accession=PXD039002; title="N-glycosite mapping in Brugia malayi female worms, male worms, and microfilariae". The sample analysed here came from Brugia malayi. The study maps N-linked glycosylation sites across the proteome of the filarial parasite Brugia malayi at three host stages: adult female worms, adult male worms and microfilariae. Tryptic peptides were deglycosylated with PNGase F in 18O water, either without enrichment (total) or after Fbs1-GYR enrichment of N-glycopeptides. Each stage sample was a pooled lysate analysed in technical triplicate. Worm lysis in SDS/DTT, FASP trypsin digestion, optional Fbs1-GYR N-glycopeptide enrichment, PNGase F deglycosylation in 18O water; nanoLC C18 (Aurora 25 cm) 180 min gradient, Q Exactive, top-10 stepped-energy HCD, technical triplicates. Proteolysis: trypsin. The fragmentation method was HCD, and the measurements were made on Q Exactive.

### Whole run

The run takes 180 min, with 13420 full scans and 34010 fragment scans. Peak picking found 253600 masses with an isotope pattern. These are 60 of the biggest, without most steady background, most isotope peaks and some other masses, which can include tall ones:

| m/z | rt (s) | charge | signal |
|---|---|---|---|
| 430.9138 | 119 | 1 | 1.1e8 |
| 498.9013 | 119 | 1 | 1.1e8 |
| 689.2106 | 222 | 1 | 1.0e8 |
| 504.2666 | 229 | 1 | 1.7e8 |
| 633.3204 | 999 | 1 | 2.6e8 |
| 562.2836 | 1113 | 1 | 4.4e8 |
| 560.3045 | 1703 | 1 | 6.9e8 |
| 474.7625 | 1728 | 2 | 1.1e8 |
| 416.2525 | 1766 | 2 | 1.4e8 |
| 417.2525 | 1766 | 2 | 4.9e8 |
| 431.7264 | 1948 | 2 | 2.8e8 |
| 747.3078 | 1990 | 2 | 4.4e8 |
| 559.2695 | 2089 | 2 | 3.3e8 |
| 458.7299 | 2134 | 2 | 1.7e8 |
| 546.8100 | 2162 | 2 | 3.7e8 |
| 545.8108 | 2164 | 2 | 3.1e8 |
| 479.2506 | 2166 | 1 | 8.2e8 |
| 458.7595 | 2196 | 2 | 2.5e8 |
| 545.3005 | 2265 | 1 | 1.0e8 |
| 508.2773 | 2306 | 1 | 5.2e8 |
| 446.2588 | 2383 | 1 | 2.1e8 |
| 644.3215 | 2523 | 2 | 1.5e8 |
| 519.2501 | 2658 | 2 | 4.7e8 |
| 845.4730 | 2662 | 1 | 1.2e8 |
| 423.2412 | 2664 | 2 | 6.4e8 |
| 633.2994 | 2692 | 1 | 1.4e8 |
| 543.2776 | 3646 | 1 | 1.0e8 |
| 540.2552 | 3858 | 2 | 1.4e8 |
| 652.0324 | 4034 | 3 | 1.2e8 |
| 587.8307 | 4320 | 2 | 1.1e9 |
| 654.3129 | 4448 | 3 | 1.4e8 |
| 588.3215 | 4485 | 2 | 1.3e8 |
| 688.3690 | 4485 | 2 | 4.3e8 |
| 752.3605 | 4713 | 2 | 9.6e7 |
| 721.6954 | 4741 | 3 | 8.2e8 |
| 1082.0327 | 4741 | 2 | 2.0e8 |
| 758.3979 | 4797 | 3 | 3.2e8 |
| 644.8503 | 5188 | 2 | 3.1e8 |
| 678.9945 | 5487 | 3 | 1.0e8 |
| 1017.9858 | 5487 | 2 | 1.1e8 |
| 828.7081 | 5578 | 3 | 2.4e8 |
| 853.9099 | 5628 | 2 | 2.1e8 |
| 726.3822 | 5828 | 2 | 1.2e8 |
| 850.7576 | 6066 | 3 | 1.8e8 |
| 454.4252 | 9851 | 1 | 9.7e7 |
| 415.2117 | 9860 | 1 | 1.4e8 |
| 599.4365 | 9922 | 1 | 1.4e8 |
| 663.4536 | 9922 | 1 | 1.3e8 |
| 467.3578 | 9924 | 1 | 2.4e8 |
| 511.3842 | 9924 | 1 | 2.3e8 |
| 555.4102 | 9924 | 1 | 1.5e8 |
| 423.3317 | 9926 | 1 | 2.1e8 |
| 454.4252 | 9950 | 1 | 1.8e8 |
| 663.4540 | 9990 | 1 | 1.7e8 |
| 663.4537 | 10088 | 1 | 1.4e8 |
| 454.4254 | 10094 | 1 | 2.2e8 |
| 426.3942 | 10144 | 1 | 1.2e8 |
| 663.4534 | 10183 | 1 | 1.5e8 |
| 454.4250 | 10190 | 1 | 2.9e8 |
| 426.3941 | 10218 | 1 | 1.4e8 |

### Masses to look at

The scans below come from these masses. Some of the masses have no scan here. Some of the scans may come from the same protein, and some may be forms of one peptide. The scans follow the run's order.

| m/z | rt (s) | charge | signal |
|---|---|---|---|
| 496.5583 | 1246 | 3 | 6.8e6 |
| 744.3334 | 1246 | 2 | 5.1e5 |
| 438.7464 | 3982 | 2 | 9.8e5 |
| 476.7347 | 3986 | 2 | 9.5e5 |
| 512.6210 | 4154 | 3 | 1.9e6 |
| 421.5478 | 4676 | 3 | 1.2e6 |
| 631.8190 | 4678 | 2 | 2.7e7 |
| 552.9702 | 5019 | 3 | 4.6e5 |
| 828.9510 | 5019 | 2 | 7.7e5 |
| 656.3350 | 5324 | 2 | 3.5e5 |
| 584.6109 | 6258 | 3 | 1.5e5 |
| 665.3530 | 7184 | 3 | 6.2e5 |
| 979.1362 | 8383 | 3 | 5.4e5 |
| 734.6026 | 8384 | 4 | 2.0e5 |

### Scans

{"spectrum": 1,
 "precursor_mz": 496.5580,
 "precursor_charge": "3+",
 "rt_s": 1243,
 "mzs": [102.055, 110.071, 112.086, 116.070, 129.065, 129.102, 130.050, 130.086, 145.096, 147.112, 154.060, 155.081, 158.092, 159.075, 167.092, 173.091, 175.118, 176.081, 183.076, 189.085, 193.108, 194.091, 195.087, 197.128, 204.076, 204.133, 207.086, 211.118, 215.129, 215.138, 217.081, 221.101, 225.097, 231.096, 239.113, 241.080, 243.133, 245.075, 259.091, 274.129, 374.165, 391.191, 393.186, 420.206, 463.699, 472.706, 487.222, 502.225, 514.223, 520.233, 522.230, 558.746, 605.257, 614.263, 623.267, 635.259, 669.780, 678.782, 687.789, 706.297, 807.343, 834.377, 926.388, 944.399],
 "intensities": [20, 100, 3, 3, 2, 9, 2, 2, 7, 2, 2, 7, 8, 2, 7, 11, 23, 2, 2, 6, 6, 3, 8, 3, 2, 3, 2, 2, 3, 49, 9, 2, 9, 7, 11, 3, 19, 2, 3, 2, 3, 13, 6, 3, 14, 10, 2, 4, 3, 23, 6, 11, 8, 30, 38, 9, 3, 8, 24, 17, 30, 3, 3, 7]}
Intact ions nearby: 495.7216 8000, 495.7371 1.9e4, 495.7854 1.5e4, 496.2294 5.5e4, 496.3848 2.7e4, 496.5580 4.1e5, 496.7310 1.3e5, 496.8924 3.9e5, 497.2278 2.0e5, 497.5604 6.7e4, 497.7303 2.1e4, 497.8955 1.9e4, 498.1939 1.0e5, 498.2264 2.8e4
Fragment assignments: immonium E at 102.055 | immonium H at 110.071 | immonium R-NH3 at 112.086 | int. AT-CO at 145.096 | int. AT-H2O at 155.081 | y1-NH3 at 158.092 | int. AT at 173.091 | y1 at 175.118 | int. ES-CO at 189.085 | int. TH-CO at 211.118 | a2 at 215.138 | int. ES at 217.081 | int. TH-H2O at 221.101 | int. EE-CO at 231.096 | int. TH at 239.113 | int. EE-H2O at 241.080 | b2 at 243.133 | int. DE at 245.075 | int. EE at 259.091 | y3-NH3 at 374.165 | y3 at 391.191 | y8-H2O++ at 463.699 | y8++ at 472.706 | y4-H2O at 502.225 | y9-H2O++ at 514.223 | y4 at 520.233 | y10++ at 558.746 | y11-H2O++ at 614.263 | y11++ at 623.267 | y5 at 635.259 | y12-H2O++ at 678.782 | y12++ at 687.789 | y6 at 706.297 | y7 at 807.343 | y8-H2O at 926.388 | y8 at 944.399
Leading candidate: LEEATHTADESER 0.99

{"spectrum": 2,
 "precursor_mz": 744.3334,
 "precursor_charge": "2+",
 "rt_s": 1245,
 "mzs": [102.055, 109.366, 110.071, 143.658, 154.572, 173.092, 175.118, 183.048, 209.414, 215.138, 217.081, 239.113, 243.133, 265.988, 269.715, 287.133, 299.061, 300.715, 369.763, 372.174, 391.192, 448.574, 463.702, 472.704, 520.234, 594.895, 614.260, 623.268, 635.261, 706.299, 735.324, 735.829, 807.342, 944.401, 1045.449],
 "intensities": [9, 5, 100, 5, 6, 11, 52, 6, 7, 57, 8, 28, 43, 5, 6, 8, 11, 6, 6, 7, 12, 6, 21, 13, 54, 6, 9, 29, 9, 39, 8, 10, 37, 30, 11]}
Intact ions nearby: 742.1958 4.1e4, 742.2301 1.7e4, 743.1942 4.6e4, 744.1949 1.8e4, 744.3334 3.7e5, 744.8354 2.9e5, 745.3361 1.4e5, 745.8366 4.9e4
The same neutral mass as scan 1, in a different charge state and at about the same time. Recurring here: that scan's y3, y4, y5, y6, y7, y8, y8++ and y11++.
Fragment assignments: immonium E at 102.055 | immonium H at 110.071 | int. AT at 173.092 | y1 at 175.118 | a2 at 215.138 | int. ES at 217.081 | int. TH at 239.113 | b2 at 243.133 | y2-NH3 at 287.133 | b3 at 372.174 | y3 at 391.192 | y8-H2O++ at 463.702 | y8++ at 472.704 | y4 at 520.234 | y11-H2O++ at 614.260 | y11++ at 623.268 | y5 at 635.261 | y6 at 706.299 | parent-H2O++ at 735.324 | parent-H2O++ isotope at 735.829 | y7 at 807.342 | y8 at 944.401 | y9 at 1045.449
Leading candidate: LEEATHTADESER 0.99

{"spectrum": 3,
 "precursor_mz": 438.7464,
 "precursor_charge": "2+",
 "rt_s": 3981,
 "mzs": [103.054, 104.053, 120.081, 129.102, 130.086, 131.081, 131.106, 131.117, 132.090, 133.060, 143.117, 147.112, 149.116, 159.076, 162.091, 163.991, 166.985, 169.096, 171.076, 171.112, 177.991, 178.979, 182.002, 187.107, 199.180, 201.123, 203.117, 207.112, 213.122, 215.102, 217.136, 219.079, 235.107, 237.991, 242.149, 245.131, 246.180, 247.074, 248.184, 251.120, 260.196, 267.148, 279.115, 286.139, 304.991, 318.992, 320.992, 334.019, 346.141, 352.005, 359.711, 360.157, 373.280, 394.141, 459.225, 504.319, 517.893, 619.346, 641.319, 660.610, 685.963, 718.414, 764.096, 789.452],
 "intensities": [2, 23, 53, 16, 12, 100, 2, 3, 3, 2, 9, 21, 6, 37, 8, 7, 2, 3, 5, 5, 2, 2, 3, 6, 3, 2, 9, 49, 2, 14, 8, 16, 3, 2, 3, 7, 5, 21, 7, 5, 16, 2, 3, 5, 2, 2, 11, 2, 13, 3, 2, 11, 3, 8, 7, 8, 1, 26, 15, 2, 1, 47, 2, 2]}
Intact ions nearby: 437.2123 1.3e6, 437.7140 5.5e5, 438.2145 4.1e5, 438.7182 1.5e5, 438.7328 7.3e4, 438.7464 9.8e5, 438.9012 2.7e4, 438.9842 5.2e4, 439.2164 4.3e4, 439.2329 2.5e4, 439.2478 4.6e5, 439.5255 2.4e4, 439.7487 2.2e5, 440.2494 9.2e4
Fragment assignments: immonium M at 104.053 | y1-H2O at 129.102 | y1-NH3 at 130.086 | a2 at 131.081 | int. AV-CO at 143.117 | y1 at 147.112 | b2 at 159.076 | int. AV at 171.112 | int. VD-CO at 187.107 | int. VD at 215.102 | int. ML-CO at 217.136 | int. DM-CO at 219.079 | int. ML at 245.131 | int. DM at 247.074 | y2 at 260.196 | int. AVD at 286.139 | int. VDM at 346.141 | y6++ at 359.711 | int. DML at 360.157 | y3 at 373.280 | int. VDML at 459.225 | y4 at 504.319 | y5 at 619.346 | y6 at 718.414 | y7 at 789.452
Leading candidate: SAVDMLLK 0.99

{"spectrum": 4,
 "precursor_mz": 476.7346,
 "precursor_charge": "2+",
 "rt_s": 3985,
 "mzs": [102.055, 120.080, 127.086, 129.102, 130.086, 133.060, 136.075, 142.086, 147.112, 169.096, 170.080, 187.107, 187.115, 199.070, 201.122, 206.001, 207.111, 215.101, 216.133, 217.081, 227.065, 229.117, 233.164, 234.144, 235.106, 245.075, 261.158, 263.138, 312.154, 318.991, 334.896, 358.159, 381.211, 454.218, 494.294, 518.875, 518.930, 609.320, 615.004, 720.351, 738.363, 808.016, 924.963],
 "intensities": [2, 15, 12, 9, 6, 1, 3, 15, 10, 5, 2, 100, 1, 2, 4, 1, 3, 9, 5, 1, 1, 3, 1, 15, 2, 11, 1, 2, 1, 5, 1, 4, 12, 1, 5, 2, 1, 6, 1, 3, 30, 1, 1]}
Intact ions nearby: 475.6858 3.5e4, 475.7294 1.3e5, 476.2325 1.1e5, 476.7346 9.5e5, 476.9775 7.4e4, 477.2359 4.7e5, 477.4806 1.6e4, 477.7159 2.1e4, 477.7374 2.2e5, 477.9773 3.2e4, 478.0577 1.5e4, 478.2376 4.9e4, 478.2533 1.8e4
Fragment assignments: immonium E at 102.055 | immonium F at 120.080 | y1-H2O at 129.102 | y1-NH3 at 130.086 | y1 at 147.112 | a2 at 187.107 | int. VE-CO at 201.122 | int. FS-CO at 207.111 | b2 at 215.101 | y2-H2O at 216.133 | int. ED-CO at 217.081 | int. ED-H2O at 227.065 | int. VE at 229.117 | int. IF-CO at 233.164 | y2 at 234.144 | int. FS at 235.106 | int. ED at 245.075 | int. IF at 261.158 | int. EDI at 358.159 | y3 at 381.211 | y4 at 494.294 | y5 at 609.320 | y6-H2O at 720.351 | y6 at 738.363
Leading candidate: DVEDIFSK 0.99

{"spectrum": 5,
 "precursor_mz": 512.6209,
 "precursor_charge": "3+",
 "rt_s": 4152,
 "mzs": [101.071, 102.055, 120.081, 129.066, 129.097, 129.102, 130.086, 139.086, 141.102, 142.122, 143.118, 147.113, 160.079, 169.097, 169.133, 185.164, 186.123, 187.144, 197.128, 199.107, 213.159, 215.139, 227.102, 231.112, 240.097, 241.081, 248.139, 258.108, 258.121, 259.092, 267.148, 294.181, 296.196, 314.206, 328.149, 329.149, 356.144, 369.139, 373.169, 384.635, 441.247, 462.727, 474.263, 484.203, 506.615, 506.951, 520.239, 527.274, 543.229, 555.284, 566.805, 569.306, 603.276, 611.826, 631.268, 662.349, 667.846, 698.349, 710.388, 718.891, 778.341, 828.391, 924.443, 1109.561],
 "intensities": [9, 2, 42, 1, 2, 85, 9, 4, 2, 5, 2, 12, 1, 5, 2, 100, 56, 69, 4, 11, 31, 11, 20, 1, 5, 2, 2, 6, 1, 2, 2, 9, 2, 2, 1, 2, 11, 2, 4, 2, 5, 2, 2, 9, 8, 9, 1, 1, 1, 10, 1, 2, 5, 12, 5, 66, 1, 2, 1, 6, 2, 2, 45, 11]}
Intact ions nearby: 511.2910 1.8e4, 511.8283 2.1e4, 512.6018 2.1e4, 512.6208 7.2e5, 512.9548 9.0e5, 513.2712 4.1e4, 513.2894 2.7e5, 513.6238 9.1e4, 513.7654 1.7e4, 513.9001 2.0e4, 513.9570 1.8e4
Fragment assignments: immonium Q at 101.071 | immonium E at 102.055 | immonium F at 120.081 | y1-H2O at 129.102 | y1-NH3 at 130.086 | y1 at 147.113 | a2 at 185.164 | int. GK at 186.123 | int. IT-CO at 187.144 | int. IT-H2O at 197.128 | int. PE-CO at 199.107 | b2 at 213.159 | int. IT at 215.139 | int. PE at 227.102 | int. EQ-H2O at 240.097 | int. EE-H2O at 241.081 | int. EQ at 258.108 | int. EE at 259.092 | y2 at 294.181 | b3-H2O at 296.196 | b3 at 314.206 | int. PEE at 356.144 | y3 at 441.247 | y7++ at 462.727 | int. PEEQ at 484.203 | parent-H2O+++ at 506.615 | parent-H2O+++ isotope at 506.951 | y9++ at 555.284 | y4 at 569.306 | y10++ at 611.826 | int. PEEQF at 631.268 | y11++ at 662.349 | y5 at 698.349 | y12++ at 718.891 | int. PEEQFF at 778.341 | y7 at 924.443 | y9 at 1109.561
Leading candidate: VITIGKPEEQFFK 0.99

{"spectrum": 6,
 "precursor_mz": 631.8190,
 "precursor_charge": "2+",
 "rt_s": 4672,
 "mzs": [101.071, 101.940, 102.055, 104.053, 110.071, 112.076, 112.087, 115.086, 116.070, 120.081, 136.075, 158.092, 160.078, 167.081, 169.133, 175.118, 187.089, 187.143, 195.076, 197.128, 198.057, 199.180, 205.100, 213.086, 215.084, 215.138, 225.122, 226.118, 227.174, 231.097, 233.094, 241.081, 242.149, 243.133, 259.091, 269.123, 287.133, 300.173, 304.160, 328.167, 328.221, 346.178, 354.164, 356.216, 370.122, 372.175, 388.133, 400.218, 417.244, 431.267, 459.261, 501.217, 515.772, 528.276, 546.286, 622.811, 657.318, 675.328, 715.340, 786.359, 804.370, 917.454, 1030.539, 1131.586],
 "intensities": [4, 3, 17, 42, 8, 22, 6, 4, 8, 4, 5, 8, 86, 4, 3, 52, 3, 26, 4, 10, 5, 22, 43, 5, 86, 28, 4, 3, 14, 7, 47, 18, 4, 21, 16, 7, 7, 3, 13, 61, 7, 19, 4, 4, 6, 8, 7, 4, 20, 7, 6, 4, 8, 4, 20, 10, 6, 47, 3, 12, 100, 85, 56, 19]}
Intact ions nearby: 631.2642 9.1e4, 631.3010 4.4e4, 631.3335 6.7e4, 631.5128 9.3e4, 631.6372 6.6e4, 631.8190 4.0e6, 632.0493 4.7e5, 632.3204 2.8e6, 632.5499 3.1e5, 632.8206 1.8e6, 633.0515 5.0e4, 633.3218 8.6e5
Fragment assignments: immonium E at 102.055 | immonium M at 104.053 | immonium R-NH3 at 112.087 | y1-NH3 at 158.092 | y1 at 175.118 | int. TL-CO at 187.143 | int. TL-H2O at 197.128 | int. LL-CO at 199.180 | a2 at 205.100 | b2-H2O at 215.084 | int. TL at 215.138 | int. LE-H2O at 225.122 | int. LL at 227.174 | int. EE-CO at 231.097 | b2 at 233.094 | int. EE-H2O at 241.081 | int. LE at 243.133 | int. EE at 259.091 | y2-NH3 at 287.133 | y2 at 304.160 | b3-H2O at 328.167 | int. TLL at 328.221 | b3 at 346.178 | int. LEE-H2O at 354.164 | int. LLE at 356.216 | int. EEE-H2O at 370.122 | int. LEE at 372.175 | int. EEE at 388.133 | y3-NH3 at 400.218 | y3 at 417.244 | a4 at 431.267 | b4 at 459.261 | int. LEEE at 501.217 | y8++ at 515.772 | y4-H2O at 528.276 | y4 at 546.286 | parent-H2O++ at 622.811 | y5-H2O at 657.318 | y5 at 675.328 | y6-H2O at 786.359 | y6 at 804.370 | y7 at 917.454 | y8 at 1030.539 | y9 at 1131.586
Leading candidate: MTLLEEELER 0.99

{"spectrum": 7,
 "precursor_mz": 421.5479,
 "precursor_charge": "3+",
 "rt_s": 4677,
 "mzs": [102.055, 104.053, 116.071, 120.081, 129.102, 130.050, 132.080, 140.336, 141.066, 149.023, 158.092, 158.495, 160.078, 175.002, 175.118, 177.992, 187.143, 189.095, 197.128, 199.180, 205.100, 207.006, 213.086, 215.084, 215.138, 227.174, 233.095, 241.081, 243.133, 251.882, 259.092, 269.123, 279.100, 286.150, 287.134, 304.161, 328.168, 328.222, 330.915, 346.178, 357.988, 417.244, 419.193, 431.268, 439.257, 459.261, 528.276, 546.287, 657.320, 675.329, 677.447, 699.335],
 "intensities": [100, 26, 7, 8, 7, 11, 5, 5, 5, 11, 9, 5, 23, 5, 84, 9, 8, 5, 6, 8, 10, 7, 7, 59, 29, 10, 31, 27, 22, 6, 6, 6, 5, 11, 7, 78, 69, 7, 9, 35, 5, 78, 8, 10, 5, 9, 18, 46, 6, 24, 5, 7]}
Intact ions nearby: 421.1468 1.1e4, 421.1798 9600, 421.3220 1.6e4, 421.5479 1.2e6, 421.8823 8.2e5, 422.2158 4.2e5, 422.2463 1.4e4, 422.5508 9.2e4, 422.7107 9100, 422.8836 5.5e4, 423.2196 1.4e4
Same neutral mass as scan 6, at another charge and at about the same time. Shared peaks include that scan's b2, b3, b4, y1, y2, y3, y4 and y5.
Fragment assignments: immonium E at 102.055 | immonium M at 104.053 | y1-NH3 at 158.092 | y1 at 175.118 | int. TL-CO at 187.143 | int. TL-H2O at 197.128 | int. LL-CO at 199.180 | a2 at 205.100 | b2-H2O at 215.084 | int. TL at 215.138 | int. LL at 227.174 | b2 at 233.095 | int. EE-H2O at 241.081 | int. LE at 243.133 | int. EE at 259.092 | y2-H2O at 286.150 | y2-NH3 at 287.134 | y2 at 304.161 | b3-H2O at 328.168 | int. TLL at 328.222 | b3 at 346.178 | y3 at 417.244 | a4 at 431.268 | b4 at 459.261 | y4-H2O at 528.276 | y4 at 546.287 | y5-H2O at 657.320 | y5 at 675.329 | b6-H2O at 699.335
Leading candidate: MTLLEEELER 0.99

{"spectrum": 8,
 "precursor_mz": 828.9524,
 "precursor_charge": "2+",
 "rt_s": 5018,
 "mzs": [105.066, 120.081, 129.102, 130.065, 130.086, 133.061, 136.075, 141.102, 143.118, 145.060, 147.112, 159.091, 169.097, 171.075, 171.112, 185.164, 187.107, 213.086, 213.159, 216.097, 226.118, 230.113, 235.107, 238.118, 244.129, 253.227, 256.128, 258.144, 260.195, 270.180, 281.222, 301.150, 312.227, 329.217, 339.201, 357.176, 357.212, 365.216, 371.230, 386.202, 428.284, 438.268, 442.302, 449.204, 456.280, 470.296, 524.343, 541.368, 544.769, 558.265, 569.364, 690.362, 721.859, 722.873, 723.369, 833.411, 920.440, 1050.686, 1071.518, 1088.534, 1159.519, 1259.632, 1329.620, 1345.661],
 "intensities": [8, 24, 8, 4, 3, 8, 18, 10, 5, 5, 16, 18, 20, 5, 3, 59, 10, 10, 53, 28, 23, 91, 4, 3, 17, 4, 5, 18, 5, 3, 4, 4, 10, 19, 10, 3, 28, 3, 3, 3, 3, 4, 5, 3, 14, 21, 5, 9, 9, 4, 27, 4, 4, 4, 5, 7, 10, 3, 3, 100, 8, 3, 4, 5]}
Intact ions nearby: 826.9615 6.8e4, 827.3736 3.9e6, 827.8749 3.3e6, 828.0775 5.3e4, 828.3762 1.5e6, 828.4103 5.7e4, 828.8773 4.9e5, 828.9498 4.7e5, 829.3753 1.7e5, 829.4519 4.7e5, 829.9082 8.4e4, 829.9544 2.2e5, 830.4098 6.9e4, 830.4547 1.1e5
Fragment assignments: y1-H2O at 129.102 | y1-NH3 at 130.086 | int. PA-CO at 141.102 | int. GL-CO at 143.118 | int. SG at 145.060 | y1 at 147.112 | immonium W at 159.091 | int. PA at 169.097 | int. GL at 171.112 | a2 at 185.164 | int. VS at 187.107 | b2 at 213.159 | int. ASG at 216.097 | int. VSG-H2O at 226.118 | int. PAS-H2O at 238.118 | int. VSG at 244.129 | int. PAS at 256.128 | int. SGL at 258.144 | y2 at 260.195 | b3 at 312.227 | int. GLPA at 339.201 | int. QDL at 357.176 | y3-H2O at 357.212 | a5 at 428.284 | b5-H2O at 438.268 | b5 at 456.280 | a6 at 541.368 | y10++ at 544.769 | b6 at 569.364 | y14++ at 722.873 | y14++ isotope at 723.369 | y7 at 833.411 | y8 at 920.440 | y10 at 1088.534 | y13 at 1345.661
Leading candidate: VIVSGLPASGSWQDLK 0.99

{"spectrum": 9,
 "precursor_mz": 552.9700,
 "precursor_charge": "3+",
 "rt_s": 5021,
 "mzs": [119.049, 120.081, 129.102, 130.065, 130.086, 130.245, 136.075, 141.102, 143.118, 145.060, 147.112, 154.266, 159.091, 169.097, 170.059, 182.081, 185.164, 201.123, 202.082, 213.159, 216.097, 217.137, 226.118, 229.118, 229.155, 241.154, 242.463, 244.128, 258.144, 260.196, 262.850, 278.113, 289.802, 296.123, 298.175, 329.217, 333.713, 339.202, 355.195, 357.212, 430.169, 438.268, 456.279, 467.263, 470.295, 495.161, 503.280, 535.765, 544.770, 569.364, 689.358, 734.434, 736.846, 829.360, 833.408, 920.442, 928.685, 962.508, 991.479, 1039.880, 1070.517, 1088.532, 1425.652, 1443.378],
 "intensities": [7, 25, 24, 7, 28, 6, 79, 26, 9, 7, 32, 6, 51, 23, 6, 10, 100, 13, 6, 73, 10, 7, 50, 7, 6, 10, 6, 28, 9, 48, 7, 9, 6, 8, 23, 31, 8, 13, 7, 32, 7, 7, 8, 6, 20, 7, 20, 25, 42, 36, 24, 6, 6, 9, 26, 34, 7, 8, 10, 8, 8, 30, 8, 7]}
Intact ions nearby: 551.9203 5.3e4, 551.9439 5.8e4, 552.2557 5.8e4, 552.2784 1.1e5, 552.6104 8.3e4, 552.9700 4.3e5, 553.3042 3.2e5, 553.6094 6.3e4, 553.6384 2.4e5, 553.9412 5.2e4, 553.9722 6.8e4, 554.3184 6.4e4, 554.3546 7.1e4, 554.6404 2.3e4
The same neutral mass as scan 8, at another charge and at about the same time. Recurring here: scan 8's b5, b6, y1, y2, y7, y8, y10 and y10++.
Fragment assignments: y1-H2O at 129.102 | y1-NH3 at 130.086 | int. PA-CO at 141.102 | int. SG at 145.060 | y1 at 147.112 | immonium W at 159.091 | int. PA at 169.097 | a2 at 185.164 | int. DL-CO at 201.123 | b2 at 213.159 | int. ASG at 216.097 | int. VSG-H2O at 226.118 | int. DL at 229.118 | int. VSG at 244.128 | int. SGL at 258.144 | y2 at 260.196 | int. GLPA at 339.202 | int. SGLP at 355.195 | y3-H2O at 357.212 | int. WQD at 430.169 | b5-H2O at 438.268 | b5 at 456.279 | y4 at 503.280 | y10-H2O++ at 535.765 | y10++ at 544.770 | b6 at 569.364 | y5 at 689.358 | y7 at 833.408 | y8 at 920.442 | y9 at 991.479 | y10-H2O at 1070.517 | y10 at 1088.532
Leading candidate: VIVSGLPASGSWQDLK 0.99

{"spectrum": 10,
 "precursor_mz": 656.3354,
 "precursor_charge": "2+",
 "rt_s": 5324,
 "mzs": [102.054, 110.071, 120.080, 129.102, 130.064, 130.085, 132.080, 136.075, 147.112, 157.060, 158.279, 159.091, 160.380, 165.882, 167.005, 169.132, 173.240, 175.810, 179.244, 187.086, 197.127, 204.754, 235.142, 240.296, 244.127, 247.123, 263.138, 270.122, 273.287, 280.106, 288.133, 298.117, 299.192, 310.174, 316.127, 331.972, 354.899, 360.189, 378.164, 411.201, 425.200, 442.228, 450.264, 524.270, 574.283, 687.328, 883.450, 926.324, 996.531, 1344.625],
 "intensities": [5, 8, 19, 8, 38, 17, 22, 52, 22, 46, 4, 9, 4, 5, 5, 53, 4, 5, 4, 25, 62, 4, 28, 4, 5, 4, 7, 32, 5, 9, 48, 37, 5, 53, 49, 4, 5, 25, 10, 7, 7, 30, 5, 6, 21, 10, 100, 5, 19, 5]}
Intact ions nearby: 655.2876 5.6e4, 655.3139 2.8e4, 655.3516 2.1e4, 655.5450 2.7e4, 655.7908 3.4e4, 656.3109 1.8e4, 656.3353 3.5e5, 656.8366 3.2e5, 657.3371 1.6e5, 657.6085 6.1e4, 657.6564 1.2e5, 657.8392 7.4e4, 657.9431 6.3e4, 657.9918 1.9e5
Fragment assignments: a1 at 102.054 | y1-H2O at 129.102 | y1-NH3 at 130.085 | immonium Y at 136.075 | y1 at 147.112 | immonium W at 159.091 | int. PV-CO at 169.132 | int. PV at 197.127 | int. VY-CO at 235.142 | int. VY at 263.138 | a2 at 288.133 | b2-H2O at 298.117 | y2 at 310.174 | b2 at 316.127 | int. PVY at 360.189 | int. YVD at 378.164 | b3-H2O at 411.201 | y3 at 425.200 | y7++ at 442.228 | y4 at 524.270 | int. PVYVD at 574.283 | y5 at 687.328 | y7 at 883.450 | y8 at 996.531
Leading candidate: EWLPVYVDYK 0.99

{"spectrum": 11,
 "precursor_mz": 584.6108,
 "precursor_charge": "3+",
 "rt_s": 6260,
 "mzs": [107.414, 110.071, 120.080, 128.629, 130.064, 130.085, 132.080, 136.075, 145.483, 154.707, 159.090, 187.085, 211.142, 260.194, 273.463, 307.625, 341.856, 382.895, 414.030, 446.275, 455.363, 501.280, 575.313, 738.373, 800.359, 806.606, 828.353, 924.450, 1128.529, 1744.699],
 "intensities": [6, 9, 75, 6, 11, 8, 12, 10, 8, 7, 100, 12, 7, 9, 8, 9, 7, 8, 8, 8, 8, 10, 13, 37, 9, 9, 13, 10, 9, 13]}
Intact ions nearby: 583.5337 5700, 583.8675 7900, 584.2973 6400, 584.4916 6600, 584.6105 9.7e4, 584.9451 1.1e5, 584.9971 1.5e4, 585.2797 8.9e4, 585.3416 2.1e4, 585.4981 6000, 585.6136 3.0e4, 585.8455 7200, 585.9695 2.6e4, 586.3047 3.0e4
Fragment assignments: immonium H at 110.071 | immonium F at 120.080 | y1-NH3 at 130.085 | immonium Y at 136.075 | immonium W at 159.090 | y2 at 260.194 | y3 at 446.275 | y4 at 575.313 | y5 at 738.373 | a8 at 800.359 | b8 at 828.353 | y6 at 924.450 | y8 at 1128.529
Leading candidate: GDHNSLGFWYEWIK 0.90

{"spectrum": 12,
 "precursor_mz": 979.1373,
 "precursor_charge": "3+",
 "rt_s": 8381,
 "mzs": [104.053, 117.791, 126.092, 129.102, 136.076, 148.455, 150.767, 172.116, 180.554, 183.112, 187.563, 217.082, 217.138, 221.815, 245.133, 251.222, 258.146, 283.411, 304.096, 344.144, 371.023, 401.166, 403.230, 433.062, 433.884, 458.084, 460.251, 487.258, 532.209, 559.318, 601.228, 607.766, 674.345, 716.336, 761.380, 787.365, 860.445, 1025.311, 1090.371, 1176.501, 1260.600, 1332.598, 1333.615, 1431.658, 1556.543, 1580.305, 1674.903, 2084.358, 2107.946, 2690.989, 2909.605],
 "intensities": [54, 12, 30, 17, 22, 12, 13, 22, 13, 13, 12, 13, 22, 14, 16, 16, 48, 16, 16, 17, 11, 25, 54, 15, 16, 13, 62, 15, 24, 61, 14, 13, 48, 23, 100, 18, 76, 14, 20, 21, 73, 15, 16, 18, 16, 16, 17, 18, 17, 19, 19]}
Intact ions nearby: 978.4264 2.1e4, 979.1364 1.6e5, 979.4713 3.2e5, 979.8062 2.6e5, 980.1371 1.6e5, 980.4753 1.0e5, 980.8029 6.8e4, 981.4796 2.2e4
Fragment assignments: immonium M at 104.053 | y1-H2O at 129.102 | int. TD at 217.082 | int. MI-CO at 217.138 | int. MI at 245.133 | y2-NH3 at 258.146 | int. DMG at 304.096 | int. IDD at 344.144 | int. IGDD at 401.166 | y4 at 403.230 | y5 at 460.251 | y6 at 559.318 | y7 at 674.345 | y8 at 761.380 | b8 at 787.365 | y9 at 860.445 | y13 at 1260.600 | b13 at 1332.598 | b14 at 1431.658
Leading candidate: AAIDDMGLTTDEVVMIGDDIVSDVGGAQK 0.90

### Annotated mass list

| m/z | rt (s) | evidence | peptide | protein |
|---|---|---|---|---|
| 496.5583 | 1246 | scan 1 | LEEATHTADESER | Bma-lev-11 |
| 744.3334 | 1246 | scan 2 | LEEATHTADESER | Bma-lev-11 |
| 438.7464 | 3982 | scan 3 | SAVDMLLK | Phospholysine phosphohistidine inorganic pyrophosphate phosphatase (A0A7I4K7B3) |
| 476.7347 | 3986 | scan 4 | DVEDIFSK | Bma-rsp-3.1 |
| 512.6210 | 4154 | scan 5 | VITIGKPEEQFFK | Phospholysine phosphohistidine inorganic pyrophosphate phosphatase (A0A7I4K7B3) |
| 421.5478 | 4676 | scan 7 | MTLLEEELER | Bma-lev-11 |
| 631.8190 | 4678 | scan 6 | MTLLEEELER | Bma-lev-11 |
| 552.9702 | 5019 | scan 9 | VIVSGLPASGSWQDLK | Bma-rsp-3.1 |
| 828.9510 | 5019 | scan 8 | VIVSGLPASGSWQDLK | Bma-rsp-3.1 |
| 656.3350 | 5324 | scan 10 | EWLPVYVDYK | Bm6937 (A0A0J9YBU0) |
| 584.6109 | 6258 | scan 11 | GDHNSLGFWYEWIK | Bm6937 (A0A0J9YBU0) |
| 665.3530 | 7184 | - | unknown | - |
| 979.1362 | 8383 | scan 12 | AAIDDMGLTTDEVVMIGDDIVSDVGGAQK | Phospholysine phosphohistidine inorganic pyrophosphate phosphatase (A0A7I4K7B3) |
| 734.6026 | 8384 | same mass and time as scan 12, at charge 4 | AAIDDMGLTTDEVVMIGDDIVSDVGGAQK | Phospholysine phosphohistidine inorganic pyrophosphate phosphatase (A0A7I4K7B3) |

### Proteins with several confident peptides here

- Scans 1, 2, 6 and 7: 2 peptides of BMA-LEV-11, isoform e (Bma-lev-11, A0A0J9YBS9). These scans cover residues 103-112 and 124-136 of its 306 residues.
- Scans 3, 5 and 12: 3 peptides of Phospholysine phosphohistidine inorganic pyrophosphate phosphatase (Bm12331, A0A7I4K7B3). These scans cover residues 181-222 and 255-262 of its 266 residues.
- Scans 4, 8 and 9: 2 peptides of Bm9635, isoform a (Bma-rsp-3.1, A0A0K0JZZ0). These scans cover residues 20-27 and 118-133 of its 228 residues.
- Scans 10 and 11: 2 peptides of Bm6937 (Bm6937, A0A0J9YBU0). These scans cover residues 84-97 and 311-320 of its 379 residues.